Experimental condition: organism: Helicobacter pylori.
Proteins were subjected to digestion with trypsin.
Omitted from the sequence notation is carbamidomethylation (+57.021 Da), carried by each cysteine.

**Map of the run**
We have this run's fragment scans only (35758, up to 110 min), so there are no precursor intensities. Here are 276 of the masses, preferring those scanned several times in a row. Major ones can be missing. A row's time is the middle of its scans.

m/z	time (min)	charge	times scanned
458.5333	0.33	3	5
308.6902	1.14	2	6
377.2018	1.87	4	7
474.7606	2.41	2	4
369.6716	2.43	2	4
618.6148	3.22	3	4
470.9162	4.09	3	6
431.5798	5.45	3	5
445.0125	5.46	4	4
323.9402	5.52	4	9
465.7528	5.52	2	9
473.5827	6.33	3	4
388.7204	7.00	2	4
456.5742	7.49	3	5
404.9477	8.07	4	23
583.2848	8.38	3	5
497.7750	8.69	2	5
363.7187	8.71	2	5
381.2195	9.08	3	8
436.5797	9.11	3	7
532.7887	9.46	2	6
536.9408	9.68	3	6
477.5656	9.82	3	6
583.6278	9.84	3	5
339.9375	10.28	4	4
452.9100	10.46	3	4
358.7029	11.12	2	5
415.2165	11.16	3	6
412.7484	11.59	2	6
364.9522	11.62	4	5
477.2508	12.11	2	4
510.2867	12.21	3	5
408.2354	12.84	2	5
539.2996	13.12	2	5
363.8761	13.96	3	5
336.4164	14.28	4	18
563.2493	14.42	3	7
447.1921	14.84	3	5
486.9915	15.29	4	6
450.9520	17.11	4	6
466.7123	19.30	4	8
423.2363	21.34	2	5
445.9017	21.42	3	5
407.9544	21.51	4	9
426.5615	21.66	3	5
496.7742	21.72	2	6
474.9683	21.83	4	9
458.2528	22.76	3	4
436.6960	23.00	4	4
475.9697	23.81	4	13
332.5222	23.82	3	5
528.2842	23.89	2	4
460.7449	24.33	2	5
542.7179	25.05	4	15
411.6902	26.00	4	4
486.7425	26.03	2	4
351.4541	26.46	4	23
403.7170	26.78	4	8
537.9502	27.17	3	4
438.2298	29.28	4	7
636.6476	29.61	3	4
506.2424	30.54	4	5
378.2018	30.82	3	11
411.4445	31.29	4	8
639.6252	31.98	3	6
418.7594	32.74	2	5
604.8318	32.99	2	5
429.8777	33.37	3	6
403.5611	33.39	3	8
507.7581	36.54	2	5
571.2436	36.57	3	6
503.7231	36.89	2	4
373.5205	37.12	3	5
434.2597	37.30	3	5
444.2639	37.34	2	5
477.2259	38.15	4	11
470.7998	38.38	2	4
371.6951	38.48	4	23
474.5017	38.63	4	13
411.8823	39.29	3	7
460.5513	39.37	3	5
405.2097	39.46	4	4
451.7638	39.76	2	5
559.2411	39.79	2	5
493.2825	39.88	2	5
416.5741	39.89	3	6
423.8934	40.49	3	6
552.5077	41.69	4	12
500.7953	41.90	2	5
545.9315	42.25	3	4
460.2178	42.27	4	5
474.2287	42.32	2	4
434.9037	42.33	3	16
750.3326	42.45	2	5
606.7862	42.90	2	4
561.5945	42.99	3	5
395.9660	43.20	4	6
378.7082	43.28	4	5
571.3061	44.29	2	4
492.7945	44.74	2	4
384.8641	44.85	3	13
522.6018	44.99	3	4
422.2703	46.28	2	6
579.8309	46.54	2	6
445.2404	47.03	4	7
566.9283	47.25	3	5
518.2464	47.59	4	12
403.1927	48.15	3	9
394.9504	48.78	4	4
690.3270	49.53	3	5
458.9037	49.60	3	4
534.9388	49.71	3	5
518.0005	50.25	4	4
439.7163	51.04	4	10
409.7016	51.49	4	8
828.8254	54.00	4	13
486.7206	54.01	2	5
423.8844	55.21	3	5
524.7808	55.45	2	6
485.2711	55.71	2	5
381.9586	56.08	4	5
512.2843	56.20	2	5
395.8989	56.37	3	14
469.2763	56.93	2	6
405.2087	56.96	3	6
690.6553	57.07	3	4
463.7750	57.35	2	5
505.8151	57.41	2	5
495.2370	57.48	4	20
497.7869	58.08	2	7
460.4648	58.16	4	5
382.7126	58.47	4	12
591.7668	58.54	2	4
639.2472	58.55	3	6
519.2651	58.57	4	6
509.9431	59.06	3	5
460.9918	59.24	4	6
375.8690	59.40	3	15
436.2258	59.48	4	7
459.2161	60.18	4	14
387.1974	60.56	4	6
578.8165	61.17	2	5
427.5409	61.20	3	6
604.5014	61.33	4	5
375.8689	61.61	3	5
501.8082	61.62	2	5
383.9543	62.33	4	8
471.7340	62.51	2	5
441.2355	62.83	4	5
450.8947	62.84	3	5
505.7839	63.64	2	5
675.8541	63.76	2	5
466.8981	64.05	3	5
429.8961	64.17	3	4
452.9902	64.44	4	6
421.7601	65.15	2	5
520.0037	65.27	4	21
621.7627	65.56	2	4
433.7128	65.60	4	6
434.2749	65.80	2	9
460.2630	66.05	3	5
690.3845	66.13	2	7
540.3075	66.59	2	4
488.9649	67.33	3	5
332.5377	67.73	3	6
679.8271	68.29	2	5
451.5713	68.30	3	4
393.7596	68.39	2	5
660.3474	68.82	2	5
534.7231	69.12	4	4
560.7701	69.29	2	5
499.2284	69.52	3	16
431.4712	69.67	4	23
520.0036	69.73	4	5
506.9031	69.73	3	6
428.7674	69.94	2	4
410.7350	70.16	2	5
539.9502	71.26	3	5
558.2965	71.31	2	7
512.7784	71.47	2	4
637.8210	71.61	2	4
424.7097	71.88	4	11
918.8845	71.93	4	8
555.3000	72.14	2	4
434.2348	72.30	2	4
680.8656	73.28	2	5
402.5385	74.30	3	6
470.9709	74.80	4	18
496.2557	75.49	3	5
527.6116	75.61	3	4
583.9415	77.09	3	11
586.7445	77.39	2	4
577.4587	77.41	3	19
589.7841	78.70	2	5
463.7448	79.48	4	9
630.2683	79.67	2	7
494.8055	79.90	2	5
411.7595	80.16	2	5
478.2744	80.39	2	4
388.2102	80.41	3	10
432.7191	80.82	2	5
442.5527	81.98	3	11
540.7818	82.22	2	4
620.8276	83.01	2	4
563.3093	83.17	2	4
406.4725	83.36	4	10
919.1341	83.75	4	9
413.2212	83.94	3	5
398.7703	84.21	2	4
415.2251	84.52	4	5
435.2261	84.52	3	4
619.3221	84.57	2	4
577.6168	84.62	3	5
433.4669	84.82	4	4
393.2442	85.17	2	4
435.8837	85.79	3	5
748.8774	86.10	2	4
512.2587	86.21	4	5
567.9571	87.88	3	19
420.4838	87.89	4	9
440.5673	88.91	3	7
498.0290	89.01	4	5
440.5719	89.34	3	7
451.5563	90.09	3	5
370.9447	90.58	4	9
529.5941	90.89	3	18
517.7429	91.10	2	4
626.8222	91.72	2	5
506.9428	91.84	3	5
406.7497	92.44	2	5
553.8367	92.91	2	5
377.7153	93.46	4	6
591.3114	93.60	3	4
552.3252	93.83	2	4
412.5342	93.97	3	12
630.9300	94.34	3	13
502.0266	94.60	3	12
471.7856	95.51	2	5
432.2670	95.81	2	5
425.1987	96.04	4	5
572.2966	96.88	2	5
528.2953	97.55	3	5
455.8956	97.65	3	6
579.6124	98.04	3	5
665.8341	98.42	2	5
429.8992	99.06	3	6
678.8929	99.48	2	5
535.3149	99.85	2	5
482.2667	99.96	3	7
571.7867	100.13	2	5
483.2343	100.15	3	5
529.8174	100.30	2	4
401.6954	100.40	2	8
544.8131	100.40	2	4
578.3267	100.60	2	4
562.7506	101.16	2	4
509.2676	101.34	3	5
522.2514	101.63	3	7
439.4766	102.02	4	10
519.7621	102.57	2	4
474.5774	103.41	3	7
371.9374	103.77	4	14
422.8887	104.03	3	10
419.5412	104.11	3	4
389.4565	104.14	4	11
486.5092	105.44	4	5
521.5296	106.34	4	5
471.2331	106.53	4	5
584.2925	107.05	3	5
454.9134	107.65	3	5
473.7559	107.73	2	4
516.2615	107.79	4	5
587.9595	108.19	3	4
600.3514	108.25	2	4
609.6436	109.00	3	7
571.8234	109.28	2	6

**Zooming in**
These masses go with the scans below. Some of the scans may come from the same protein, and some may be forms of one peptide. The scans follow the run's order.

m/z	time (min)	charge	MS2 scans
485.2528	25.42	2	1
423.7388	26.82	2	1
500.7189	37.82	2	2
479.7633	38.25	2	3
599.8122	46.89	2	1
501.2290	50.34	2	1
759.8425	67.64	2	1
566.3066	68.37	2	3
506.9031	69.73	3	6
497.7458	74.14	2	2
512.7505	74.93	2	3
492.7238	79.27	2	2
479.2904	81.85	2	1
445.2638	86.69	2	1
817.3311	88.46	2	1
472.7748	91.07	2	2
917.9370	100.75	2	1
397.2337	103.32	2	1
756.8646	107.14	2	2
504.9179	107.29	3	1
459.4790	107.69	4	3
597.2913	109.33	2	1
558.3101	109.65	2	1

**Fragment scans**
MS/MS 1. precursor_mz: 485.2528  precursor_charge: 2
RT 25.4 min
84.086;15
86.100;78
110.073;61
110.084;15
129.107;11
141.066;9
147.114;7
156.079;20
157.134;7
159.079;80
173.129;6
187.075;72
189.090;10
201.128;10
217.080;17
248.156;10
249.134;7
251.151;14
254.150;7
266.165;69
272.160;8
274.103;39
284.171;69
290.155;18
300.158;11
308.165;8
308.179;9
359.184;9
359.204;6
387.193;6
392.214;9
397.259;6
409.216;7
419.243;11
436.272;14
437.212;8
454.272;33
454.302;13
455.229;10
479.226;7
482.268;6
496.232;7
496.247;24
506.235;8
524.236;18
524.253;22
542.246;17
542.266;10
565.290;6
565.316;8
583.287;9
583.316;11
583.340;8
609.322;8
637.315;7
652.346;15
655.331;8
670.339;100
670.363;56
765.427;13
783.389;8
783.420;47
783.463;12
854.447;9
Candidate: DALSEGLHK
Reliability: secure, 99%
Ion assignments:
* 110.073 = immonium H
* 147.114 = y_1
* 159.079 = a_2
* 187.075 = b_2
* 266.165 = y_2-H2O
* 272.160 = a_3
* 284.171 = y_2
* 300.158 = b_3
* 387.193 = b_4
* 397.259 = y_3
* 436.272 = y_4-H2O
* 454.272 = y_4
* 565.316 = y_5-H2O
* 583.316 = y_5
* 652.346 = y_6-H2O
* 670.363 = y_6
* 765.427 = y_7-H2O

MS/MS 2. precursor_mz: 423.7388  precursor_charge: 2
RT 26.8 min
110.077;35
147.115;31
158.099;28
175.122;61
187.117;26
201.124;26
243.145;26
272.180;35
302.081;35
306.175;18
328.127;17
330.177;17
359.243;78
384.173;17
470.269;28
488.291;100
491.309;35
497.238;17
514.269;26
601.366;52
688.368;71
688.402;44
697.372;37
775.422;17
Candidate: ASSLEIAR
Reliability: secure, 99%
Ion assignments:
* 175.122 = y_1
* 201.124 = internal SL
* 359.243 = y_3
* 470.269 = y_4-H2O
* 488.291 = y_4
* 601.366 = y_5
* 688.402 = y_6
* 775.422 = y_7

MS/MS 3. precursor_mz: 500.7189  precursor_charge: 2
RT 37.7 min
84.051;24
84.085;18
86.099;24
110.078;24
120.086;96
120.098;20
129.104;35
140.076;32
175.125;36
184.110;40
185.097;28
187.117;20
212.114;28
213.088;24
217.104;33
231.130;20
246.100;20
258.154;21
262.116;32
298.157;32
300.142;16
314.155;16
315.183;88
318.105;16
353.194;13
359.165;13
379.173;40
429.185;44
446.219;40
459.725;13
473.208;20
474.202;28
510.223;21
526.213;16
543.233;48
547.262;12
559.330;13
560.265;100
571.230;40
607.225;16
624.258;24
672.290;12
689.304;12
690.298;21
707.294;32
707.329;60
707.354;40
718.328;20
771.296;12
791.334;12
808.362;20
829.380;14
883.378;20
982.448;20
Candidate: QTFNMGM(ox)R
Reliability: probable, 85%
Ion assignments:
* 213.088 = b_2-NH3
* 359.165 = b_3-H2O
* 379.173 = y_3
* 446.219 = y_4-CH4SO
* 473.208 = b_4-H2O
* 474.202 = b_4-NH3
* 510.223 = y_4
* 560.265 = y_5-CH4SO
* 607.225 = y_5-NH3
* 624.258 = y_5
* 707.329 = y_6-CH4SO

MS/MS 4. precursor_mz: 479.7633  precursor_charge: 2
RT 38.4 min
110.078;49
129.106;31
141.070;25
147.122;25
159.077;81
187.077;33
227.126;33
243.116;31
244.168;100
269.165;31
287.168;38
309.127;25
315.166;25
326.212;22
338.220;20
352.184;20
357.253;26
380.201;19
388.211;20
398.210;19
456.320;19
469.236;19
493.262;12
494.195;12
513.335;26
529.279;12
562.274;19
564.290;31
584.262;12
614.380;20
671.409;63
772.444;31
Candidate: DATGTGVLPK
Reliability: secure, 99%
Ion assignments:
* 159.077 = a_2
* 244.168 = y_2
* 315.166 = internal GTGV
* 357.253 = y_3
* 456.320 = y_4
* 513.335 = y_5
* 584.262 = b_7-H2O
* 614.380 = y_6
* 671.409 = y_7
* 772.444 = y_8

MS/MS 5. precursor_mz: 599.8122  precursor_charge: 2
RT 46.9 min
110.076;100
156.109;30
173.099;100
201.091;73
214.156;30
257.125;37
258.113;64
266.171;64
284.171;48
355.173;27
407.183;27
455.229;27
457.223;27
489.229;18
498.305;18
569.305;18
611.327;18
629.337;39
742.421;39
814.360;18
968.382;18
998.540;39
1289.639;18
Candidate: AEGAQIMTIHK
Reliability: secure, 99%
Ion assignments:
* 257.125 = internal GAQ
* 258.113 = b_3
* 284.171 = y_2
* 498.305 = y_4
* 611.327 = y_5-H2O
* 629.337 = y_5
* 742.421 = y_6
* 998.540 = y_9

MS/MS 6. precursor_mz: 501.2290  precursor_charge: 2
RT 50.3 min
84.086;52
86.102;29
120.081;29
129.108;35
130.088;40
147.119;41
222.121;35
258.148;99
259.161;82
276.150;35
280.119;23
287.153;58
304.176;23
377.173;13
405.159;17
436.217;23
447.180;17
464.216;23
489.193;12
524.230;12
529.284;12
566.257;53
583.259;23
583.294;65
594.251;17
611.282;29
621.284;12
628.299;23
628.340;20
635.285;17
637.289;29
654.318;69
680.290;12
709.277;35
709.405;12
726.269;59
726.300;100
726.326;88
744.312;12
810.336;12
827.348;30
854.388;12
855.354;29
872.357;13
Candidate: RFCFDEK
Reliability: probable, 90%
Ion assignments:
* 120.081 = immonium F
* 130.088 = y_1-NH3
* 258.148 = y_2-H2O
* 276.150 = y_2
* 287.153 = b_2-NH3
* 304.176 = b_2
* 436.217 = a_3
* 447.180 = b_3-NH3
* 464.216 = b_3
* 594.251 = b_4-NH3
* 611.282 = b_4
* 709.277 = b_5-NH3
* 726.300 = b_5
* 827.348 = y_6-H2O
* 855.354 = b_6

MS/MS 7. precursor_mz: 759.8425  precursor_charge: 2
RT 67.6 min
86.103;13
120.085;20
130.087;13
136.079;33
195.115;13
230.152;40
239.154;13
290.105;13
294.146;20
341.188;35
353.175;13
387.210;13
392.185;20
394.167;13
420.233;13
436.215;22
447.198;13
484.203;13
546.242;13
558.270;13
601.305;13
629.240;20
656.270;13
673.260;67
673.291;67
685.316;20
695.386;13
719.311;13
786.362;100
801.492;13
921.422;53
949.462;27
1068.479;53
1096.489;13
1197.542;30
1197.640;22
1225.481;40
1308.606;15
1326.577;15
Candidate: TREGNDLYFEM(ox)K
Reliability: probable, 90%
Ion assignments:
* 130.087 = y_1-NH3
* 294.146 = y_2
* 558.270 = b_5
* 656.270 = b_6-NH3
* 673.291 = b_6
* 786.362 = b_7
* 1096.489 = b_9

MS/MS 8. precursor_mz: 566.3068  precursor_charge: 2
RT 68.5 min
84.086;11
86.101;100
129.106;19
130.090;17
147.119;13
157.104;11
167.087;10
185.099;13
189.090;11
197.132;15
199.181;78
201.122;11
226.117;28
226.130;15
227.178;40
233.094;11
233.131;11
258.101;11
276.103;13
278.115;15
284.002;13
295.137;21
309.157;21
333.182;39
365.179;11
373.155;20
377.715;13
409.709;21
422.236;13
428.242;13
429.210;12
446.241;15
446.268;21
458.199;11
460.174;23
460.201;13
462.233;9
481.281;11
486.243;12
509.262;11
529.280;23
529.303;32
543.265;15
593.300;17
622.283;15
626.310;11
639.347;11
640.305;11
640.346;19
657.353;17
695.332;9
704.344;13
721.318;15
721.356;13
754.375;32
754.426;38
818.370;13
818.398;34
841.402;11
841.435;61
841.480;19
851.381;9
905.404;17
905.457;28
Candidate: ILSPQM(ox)IGEK
Reliability: secure, 99%
Ion assignments:
* 130.090 = y_1-NH3
* 199.181 = a_2
* 227.178 = b_2
* 333.182 = y_3
* 373.155 = internal PQM(ox)
* 377.715 = y_7-CH4SO^2+
* 409.709 = y_7^2+
* 428.242 = y_4-H2O
* 446.268 = y_4
* 486.243 = internal PQM(ox)I
* 529.303 = y_5-CH4SO
* 543.265 = internal PQM(ox)IG
* 593.300 = y_5
* 704.344 = y_6-NH3
* 721.356 = y_6
* 818.398 = y_7
* 905.457 = y_8

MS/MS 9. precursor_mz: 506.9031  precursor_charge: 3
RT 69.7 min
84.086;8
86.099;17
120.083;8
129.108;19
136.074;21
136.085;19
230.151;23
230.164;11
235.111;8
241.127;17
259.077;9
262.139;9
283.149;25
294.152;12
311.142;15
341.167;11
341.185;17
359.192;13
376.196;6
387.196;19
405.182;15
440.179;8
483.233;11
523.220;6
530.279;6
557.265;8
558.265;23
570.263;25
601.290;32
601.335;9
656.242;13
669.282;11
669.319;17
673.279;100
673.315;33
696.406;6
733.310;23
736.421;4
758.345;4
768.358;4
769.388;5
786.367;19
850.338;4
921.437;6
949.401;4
The same neutral mass as scan 7, at another charge, but 2 min later. The peaks in common include scan 7's b_5, b_6, b_7 and y_2.
Candidate: TREGNDLYFEM(ox)K
Reliability: secure, 99%
Ion assignments:
* 86.099 = immonium L/I
* 120.083 = immonium F
* 136.074 = immonium Y
* 230.164 = a_2
* 241.127 = b_2-NH3
* 294.152 = y_2
* 359.192 = y_3-CH4SO
* 387.196 = b_3
* 405.182 = y_3-H2O
* 440.179 = internal YFE
* 558.265 = b_5
* 570.263 = y_4
* 669.319 = y_5-CH4SO
* 673.279 = b_6
* 733.310 = y_5
* 768.358 = b_7-H2O
* 786.367 = b_7

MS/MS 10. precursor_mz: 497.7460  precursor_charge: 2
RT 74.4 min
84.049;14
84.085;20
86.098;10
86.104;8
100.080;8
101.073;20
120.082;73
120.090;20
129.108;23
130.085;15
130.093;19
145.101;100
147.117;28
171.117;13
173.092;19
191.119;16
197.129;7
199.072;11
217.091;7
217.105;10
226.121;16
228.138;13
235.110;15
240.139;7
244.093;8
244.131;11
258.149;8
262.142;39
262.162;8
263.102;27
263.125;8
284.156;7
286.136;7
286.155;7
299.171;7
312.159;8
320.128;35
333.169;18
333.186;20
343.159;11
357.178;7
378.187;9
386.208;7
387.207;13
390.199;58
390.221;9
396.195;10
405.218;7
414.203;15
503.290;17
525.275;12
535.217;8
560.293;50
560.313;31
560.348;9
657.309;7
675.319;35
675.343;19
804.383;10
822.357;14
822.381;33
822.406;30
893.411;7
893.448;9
Candidate: TAFDGLGADK
Reliability: secure, 99%
Ion assignments:
* 86.098 = immonium L/I
* 120.082 = immonium F
* 130.085 = y_1-NH3
* 145.101 = a_2
* 173.092 = b_2
* 228.138 = internal GLG
* 244.093 = internal GAD
* 244.131 = y_2-H2O
* 262.142 = y_2
* 320.128 = internal FDG
* 333.186 = y_3
* 357.178 = internal LGAD
* 390.199 = y_4
* 503.290 = y_5
* 560.313 = y_6
* 657.309 = y_7-H2O
* 675.319 = y_7
* 804.383 = y_8-H2O
* 822.406 = y_8
* 893.448 = y_9

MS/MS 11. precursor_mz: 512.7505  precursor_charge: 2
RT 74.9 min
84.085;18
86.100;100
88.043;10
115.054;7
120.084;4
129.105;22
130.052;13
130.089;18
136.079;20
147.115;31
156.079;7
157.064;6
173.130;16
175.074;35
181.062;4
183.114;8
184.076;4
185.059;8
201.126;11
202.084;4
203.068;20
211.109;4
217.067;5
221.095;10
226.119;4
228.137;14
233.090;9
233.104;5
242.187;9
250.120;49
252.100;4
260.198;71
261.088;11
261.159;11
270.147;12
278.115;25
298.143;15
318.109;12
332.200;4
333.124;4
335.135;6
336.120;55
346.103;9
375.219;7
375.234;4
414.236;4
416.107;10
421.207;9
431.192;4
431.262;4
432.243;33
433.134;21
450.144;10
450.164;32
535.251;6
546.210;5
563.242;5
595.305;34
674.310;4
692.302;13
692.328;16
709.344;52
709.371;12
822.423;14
Candidate: DSINYGDIK
Reliability: secure, 99%
Ion assignments:
* 147.115 = y_1
* 175.074 = a_2
* 185.059 = b_2-H2O
* 203.068 = b_2
* 242.187 = y_2-H2O
* 260.198 = y_2
* 298.143 = b_3-H2O
* 335.135 = internal NYG
* 375.219 = y_3
* 414.236 = y_4-H2O
* 432.243 = y_4
* 595.305 = y_5
* 692.328 = y_6-NH3
* 709.344 = y_6
* 822.423 = y_7

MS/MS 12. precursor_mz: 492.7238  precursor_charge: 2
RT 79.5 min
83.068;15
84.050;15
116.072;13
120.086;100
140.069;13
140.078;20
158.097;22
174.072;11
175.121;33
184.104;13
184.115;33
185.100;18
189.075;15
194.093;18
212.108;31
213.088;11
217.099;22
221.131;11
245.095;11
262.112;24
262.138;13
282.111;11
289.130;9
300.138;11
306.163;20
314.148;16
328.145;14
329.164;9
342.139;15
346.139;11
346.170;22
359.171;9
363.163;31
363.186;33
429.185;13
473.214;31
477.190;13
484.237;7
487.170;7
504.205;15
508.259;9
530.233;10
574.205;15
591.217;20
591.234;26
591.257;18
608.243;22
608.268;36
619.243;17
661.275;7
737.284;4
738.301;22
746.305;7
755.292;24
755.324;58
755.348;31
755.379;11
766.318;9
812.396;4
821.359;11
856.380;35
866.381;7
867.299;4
Candidate: QTFNMGMR
Reliability: secure, 99%
Ion assignments:
* 175.121 = y_1
* 212.108 = b_2-H2O
* 213.088 = b_2-NH3
* 289.130 = y_2-NH3
* 306.163 = y_2
* 359.171 = b_3-H2O
* 363.186 = y_3
* 473.214 = b_4-H2O
* 477.190 = y_4-NH3
* 591.234 = y_5-NH3
* 608.268 = y_5
* 661.275 = b_6-H2O
* 738.301 = y_6-NH3
* 755.324 = y_6
* 856.380 = y_7

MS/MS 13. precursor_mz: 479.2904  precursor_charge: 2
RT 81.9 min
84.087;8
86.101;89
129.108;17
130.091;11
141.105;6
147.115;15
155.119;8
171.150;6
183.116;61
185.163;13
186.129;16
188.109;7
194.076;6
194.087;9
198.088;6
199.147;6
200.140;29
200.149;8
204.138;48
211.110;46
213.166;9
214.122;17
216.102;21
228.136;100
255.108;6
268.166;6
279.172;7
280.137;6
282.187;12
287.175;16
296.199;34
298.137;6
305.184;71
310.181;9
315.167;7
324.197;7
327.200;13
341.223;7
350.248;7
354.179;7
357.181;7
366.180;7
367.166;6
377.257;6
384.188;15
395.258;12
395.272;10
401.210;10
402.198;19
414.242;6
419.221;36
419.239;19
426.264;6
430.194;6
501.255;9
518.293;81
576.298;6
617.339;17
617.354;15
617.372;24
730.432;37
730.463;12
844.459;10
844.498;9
Candidate: LNLVVNTGK
Reliability: secure, 99%
Ion assignments:
* 147.115 = y_1
* 171.150 = internal VV-CO
* 198.088 = internal NT-H2O
* 199.147 = internal VV
* 200.140 = a_2
* 204.138 = y_2
* 211.110 = b_2-NH3
* 214.122 = internal VN
* 216.102 = internal NT
* 228.136 = b_2
* 287.175 = y_3-H2O
* 305.184 = y_3
* 315.167 = internal VNT
* 324.197 = b_3-NH3
* 341.223 = b_3
* 401.210 = y_4-H2O
* 402.198 = y_4-NH3
* 414.242 = y_8-NH3^2+
* 419.221 = y_4
* 518.293 = y_5
* 617.354 = y_6
* 730.432 = y_7
* 844.498 = y_8

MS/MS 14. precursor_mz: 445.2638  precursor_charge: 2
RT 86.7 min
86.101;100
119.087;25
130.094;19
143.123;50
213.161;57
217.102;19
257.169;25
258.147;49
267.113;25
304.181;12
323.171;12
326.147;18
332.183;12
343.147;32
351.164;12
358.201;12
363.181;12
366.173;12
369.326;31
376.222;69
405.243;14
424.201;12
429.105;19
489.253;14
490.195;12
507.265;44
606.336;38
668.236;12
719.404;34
Candidate: GLLVMTQK
Reliability: secure, 98%
Ion assignments:
* 258.147 = y_2-NH3
* 376.222 = y_3
* 489.253 = y_4-H2O
* 507.265 = y_4
* 606.336 = y_5
* 719.404 = y_6

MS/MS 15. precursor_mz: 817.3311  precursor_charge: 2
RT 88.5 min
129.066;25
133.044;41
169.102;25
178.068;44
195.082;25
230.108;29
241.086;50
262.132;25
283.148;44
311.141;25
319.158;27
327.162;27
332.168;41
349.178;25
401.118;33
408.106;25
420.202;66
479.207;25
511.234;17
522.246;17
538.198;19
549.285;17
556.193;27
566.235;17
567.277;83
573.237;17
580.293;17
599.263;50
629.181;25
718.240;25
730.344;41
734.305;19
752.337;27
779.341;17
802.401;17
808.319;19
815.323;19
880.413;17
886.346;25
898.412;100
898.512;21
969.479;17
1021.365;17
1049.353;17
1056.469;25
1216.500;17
Candidate: QECCSAPAYFTGDK
Reliability: probable, 90%
Ion assignments:
* 133.044 = immonium C(cam)
* 241.086 = b_2-NH3
* 319.158 = y_3
* 401.118 = b_3-NH3
* 420.202 = y_4
* 567.277 = y_5
* 718.240 = b_6-H2O
* 730.344 = y_6
* 808.319 = prec-H2O^2+
* 880.413 = y_8-H2O
* 969.479 = y_9

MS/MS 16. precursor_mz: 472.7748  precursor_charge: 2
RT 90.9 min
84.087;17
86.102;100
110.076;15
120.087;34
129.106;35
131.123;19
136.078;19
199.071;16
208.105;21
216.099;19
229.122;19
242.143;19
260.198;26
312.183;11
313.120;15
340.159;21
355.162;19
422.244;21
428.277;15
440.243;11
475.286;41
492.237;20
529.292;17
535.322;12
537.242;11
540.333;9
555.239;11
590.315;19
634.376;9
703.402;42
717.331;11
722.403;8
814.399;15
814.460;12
Candidate: LQLDTNLK
Reliability: favoured, 80%
Ion assignments:
* 260.198 = y_2
* 475.286 = y_4
* 590.315 = y_5
* 703.402 = y_6

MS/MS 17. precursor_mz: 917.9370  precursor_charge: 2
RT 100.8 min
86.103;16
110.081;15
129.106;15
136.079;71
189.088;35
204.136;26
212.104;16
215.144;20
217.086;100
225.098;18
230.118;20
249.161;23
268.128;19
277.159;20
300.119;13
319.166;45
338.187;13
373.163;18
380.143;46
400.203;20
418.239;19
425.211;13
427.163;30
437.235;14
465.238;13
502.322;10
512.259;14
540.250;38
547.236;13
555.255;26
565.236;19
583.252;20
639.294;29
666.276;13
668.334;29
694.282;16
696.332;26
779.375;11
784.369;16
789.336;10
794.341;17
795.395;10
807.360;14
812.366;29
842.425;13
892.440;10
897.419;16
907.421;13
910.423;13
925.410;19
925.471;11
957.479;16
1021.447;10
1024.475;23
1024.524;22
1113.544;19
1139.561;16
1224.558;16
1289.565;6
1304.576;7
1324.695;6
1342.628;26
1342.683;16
Candidate: SEYITQGVDSSHIVDGK
Reliability: secure, 99%
Ion assignments:
* 136.079 = immonium Y
* 189.088 = a_2
* 204.136 = y_2
* 217.086 = b_2
* 319.166 = y_3
* 338.187 = internal SHI
* 380.143 = b_3
* 418.239 = y_4
* 427.163 = internal DSSH
* 779.375 = b_7
* 807.360 = b_15-H2O^2+
* 842.425 = y_8
* 957.479 = y_9
* 1113.544 = y_11
* 1304.576 = b_12
* 1342.683 = y_13

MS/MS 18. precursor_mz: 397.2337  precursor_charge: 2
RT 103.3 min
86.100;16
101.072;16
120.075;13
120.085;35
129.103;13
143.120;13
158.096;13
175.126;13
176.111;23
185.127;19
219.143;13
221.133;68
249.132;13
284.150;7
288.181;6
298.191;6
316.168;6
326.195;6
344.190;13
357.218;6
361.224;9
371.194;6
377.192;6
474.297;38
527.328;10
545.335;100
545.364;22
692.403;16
Candidate: TFALSVR
Reliability: secure, 98%
Ion assignments:
* 185.127 = internal AL
* 221.133 = a_2
* 344.190 = y_3-NH3
* 361.224 = y_3
* 474.297 = y_4
* 527.328 = y_5-H2O
* 545.335 = y_5
* 692.403 = y_6

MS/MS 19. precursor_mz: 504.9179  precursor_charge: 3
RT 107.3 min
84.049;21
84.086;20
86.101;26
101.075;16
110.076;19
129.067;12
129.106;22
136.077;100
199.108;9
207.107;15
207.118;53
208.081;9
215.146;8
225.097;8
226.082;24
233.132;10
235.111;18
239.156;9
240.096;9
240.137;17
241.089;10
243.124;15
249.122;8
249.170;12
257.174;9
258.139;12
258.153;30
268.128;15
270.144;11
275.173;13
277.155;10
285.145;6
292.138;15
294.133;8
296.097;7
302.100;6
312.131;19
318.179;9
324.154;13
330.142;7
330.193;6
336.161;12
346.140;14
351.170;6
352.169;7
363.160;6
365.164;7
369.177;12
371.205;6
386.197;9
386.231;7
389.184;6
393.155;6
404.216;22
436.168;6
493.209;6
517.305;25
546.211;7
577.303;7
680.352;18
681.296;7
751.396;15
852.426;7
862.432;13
Candidate: AYQNSPTAYLEQK
Reliability: secure, 99%
Ion assignments:
* 136.077 = immonium Y
* 235.111 = b_2
* 270.144 = internal PTA
* 275.173 = y_2
* 312.131 = internal QNS-H2O
* 330.142 = internal QNS
* 346.140 = b_3-NH3
* 363.160 = b_3
* 386.197 = y_3-H2O
* 404.216 = y_3
* 493.209 = internal YQNS
* 517.305 = y_4
* 680.352 = y_5
* 751.396 = y_6

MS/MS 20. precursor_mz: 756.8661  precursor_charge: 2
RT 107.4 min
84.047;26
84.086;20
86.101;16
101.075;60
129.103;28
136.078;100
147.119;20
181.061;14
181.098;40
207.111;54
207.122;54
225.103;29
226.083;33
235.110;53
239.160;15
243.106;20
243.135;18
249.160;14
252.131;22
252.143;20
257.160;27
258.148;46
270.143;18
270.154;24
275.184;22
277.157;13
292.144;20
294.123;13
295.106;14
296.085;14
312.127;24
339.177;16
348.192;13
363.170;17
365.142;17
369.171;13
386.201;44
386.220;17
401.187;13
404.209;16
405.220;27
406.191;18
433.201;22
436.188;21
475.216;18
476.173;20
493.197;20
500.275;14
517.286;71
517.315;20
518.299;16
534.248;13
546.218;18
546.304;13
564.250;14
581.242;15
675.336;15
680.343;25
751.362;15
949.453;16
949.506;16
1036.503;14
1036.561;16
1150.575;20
The same neutral mass as scan 19, in a different charge state and at about the same time. Shared peaks include scan 19's b_2, b_3 and y_3.
Candidate: AYQNSPTAYLEQK
Reliability: probable, 90%
Ion assignments:
* 129.103 = y_1-H2O
* 136.078 = immonium Y
* 207.111 = a_2
* 235.110 = b_2
* 258.148 = y_2-NH3
* 348.192 = internal AYL
* 363.170 = b_3
* 386.201 = y_3-H2O
* 404.209 = y_3
* 500.275 = y_4-NH3
* 564.250 = b_5
* 675.336 = internal PTAYLE
* 949.506 = y_8
* 1150.575 = y_10

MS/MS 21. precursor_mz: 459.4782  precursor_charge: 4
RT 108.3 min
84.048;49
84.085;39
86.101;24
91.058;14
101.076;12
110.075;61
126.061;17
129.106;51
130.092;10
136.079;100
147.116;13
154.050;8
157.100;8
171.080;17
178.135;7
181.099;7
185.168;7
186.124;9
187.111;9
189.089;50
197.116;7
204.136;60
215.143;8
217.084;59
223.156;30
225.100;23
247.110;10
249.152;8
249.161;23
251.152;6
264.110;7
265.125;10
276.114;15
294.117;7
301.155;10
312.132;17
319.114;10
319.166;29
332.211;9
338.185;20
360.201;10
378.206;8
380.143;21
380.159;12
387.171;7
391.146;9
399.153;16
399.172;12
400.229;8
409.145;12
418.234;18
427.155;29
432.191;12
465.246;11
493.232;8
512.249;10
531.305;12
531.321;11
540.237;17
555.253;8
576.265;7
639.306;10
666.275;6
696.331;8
The same neutral mass as scan 17, in a different charge state, but 8 min later. The peaks in common include that scan's b_2, b_3, y_2, y_3 and y_4.
Candidate: SEYITQGVDSSHIVDGK
Reliability: secure, 99%
Ion assignments:
* 110.075 = immonium H
* 136.079 = immonium Y
* 147.116 = y_1
* 186.124 = y_2-H2O
* 187.111 = y_2-NH3
* 189.089 = a_2
* 204.136 = y_2
* 217.084 = b_2
* 301.155 = y_3-H2O
* 312.132 = internal SSH
* 319.166 = y_3
* 338.185 = internal SHI
* 378.206 = y_7^2+
* 380.143 = b_3
* 400.229 = y_4-H2O
* 418.234 = y_4
* 465.246 = internal HIVD
* 493.232 = b_4
* 531.321 = y_5
* 576.265 = b_5-H2O

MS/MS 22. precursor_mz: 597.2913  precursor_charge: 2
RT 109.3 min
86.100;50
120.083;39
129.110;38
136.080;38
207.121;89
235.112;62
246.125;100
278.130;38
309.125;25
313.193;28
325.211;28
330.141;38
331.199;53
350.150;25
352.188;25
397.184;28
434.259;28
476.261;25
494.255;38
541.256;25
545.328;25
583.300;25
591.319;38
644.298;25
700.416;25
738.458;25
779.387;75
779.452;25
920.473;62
Candidate: CILTDPYPSK
Reliability: probable, 90%
Ion assignments:
* 246.125 = a_2
* 313.193 = y_3-H2O
* 331.199 = y_3
* 494.255 = y_4
* 591.319 = y_5
* 920.473 = y_8

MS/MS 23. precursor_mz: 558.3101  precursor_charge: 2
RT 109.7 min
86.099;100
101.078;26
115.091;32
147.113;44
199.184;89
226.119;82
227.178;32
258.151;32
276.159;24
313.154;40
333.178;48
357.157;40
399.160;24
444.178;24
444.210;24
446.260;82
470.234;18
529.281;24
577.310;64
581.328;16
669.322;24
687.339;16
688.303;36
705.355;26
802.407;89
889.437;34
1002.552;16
Compared with scan 8, the neutral mass is about 15.99 Da lighter. Shared peaks include that scan's b_2, y_3 and y_4. Moved by the same mass: scan 8's y_5 to 577.310, y_6 to 705.355, y_7 to 802.407.
Candidate: ILSPQMIGEK
Reliability: secure, 99%
Ion assignments:
* 147.113 = y_1
* 199.184 = a_2
* 226.119 = internal PQ
* 227.178 = b_2
* 276.159 = y_2
* 313.154 = internal SPQ
* 333.178 = y_3
* 357.157 = internal PQM
* 446.260 = y_4
* 577.310 = y_5
* 687.339 = y_6-H2O
* 705.355 = y_6
* 802.407 = y_7
* 889.437 = y_8

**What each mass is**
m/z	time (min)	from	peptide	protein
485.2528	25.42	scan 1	DALSEGLHK	Tumor necrosis factor alpha-inducing protein (A0A0B2EQW6)
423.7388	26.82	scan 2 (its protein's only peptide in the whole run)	ASSLEIAR	nuoM (rests on one peptide)
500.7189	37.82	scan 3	QTFNMGM(ox)R	TonB-dependent receptor family protein (A0A7K1P0Z6)
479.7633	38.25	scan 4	DATGTGVLPK	TonB-dependent receptor family protein (A0A7K1P0Z6)
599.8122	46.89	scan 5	AEGAQIMTIHK	DNA 3'-5' helicase (A0A7K1NZC2)
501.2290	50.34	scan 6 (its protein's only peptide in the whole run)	RFCFDEK	cmoA (rests on one peptide)
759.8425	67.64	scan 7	TREGNDLYFEM(ox)K	atpD
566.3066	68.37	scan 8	ILSPQM(ox)IGEK	atpD
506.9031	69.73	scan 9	TREGNDLYFEM(ox)K	atpD
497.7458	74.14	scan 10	TAFDGLGADK	Ni/Fe hydrogenase (A0A1Q9J9Y9)
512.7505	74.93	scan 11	DSINYGDIK	Tumor necrosis factor alpha-inducing protein (A0A0B2EQW6)
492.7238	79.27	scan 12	QTFNMGMR	TonB-dependent receptor family protein (A0A7K1P0Z6)
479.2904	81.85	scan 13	LNLVVNTGK	TonB-dependent receptor family protein (A0A7K1P0Z6)
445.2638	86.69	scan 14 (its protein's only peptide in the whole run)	GLLVMTQK	rsmA (rests on one peptide)
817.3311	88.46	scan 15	QECCSAPAYFTGDK	Glycolate oxidase iron-sulfur subunit (A0A438PU46)
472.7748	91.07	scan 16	LQLDTNLK (uncertain)	Glycolate oxidase iron-sulfur subunit (A0A438PU46), if the peptide is right
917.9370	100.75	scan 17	SEYITQGVDSSHIVDGK	Tumor necrosis factor alpha-inducing protein (A0A0B2EQW6)
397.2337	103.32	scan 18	TFALSVR	DNA 3'-5' helicase (A0A7K1NZC2)
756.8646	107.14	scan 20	AYQNSPTAYLEQK	DNA 3'-5' helicase (A0A7K1NZC2)
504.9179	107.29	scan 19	AYQNSPTAYLEQK	DNA 3'-5' helicase (A0A7K1NZC2)
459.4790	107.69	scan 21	SEYITQGVDSSHIVDGK	Tumor necrosis factor alpha-inducing protein (A0A0B2EQW6)
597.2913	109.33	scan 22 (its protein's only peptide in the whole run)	CILTDPYPSK	General glycosylation pathway protein (A0A2A6WVD3) (rests on one peptide)
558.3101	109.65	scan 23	ILSPQMIGEK	atpD

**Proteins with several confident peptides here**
- Scans 1, 11, 17 and 21: 3 peptides of Tumor necrosis factor alpha-inducing protein (AM496_06405, A0A0B2EQW6). These scans cover residues 49-65, 150-158 and 179-187 of its 192 residues.
- Scans 3, 4, 12 and 13: 3 peptides of TonB-dependent receptor family protein (F7218_04630, A0A7K1P0Z6). These scans cover residues 96-105, 416-424 and 427-434 of its 790 residues.
- Scans 5, 18, 19 and 20: 3 peptides of DNA 3'-5' helicase (F7218_02680, A0A7K1NZC2). These scans cover residues 19-25, 440-452 and 636-646 of its 949 residues.
- Scans 7, 8, 9 and 23: 2 peptides of ATP synthase subunit beta (atpD, Q9ZK81). These scans cover residues 189-200 and 350-359 of its 469 residues.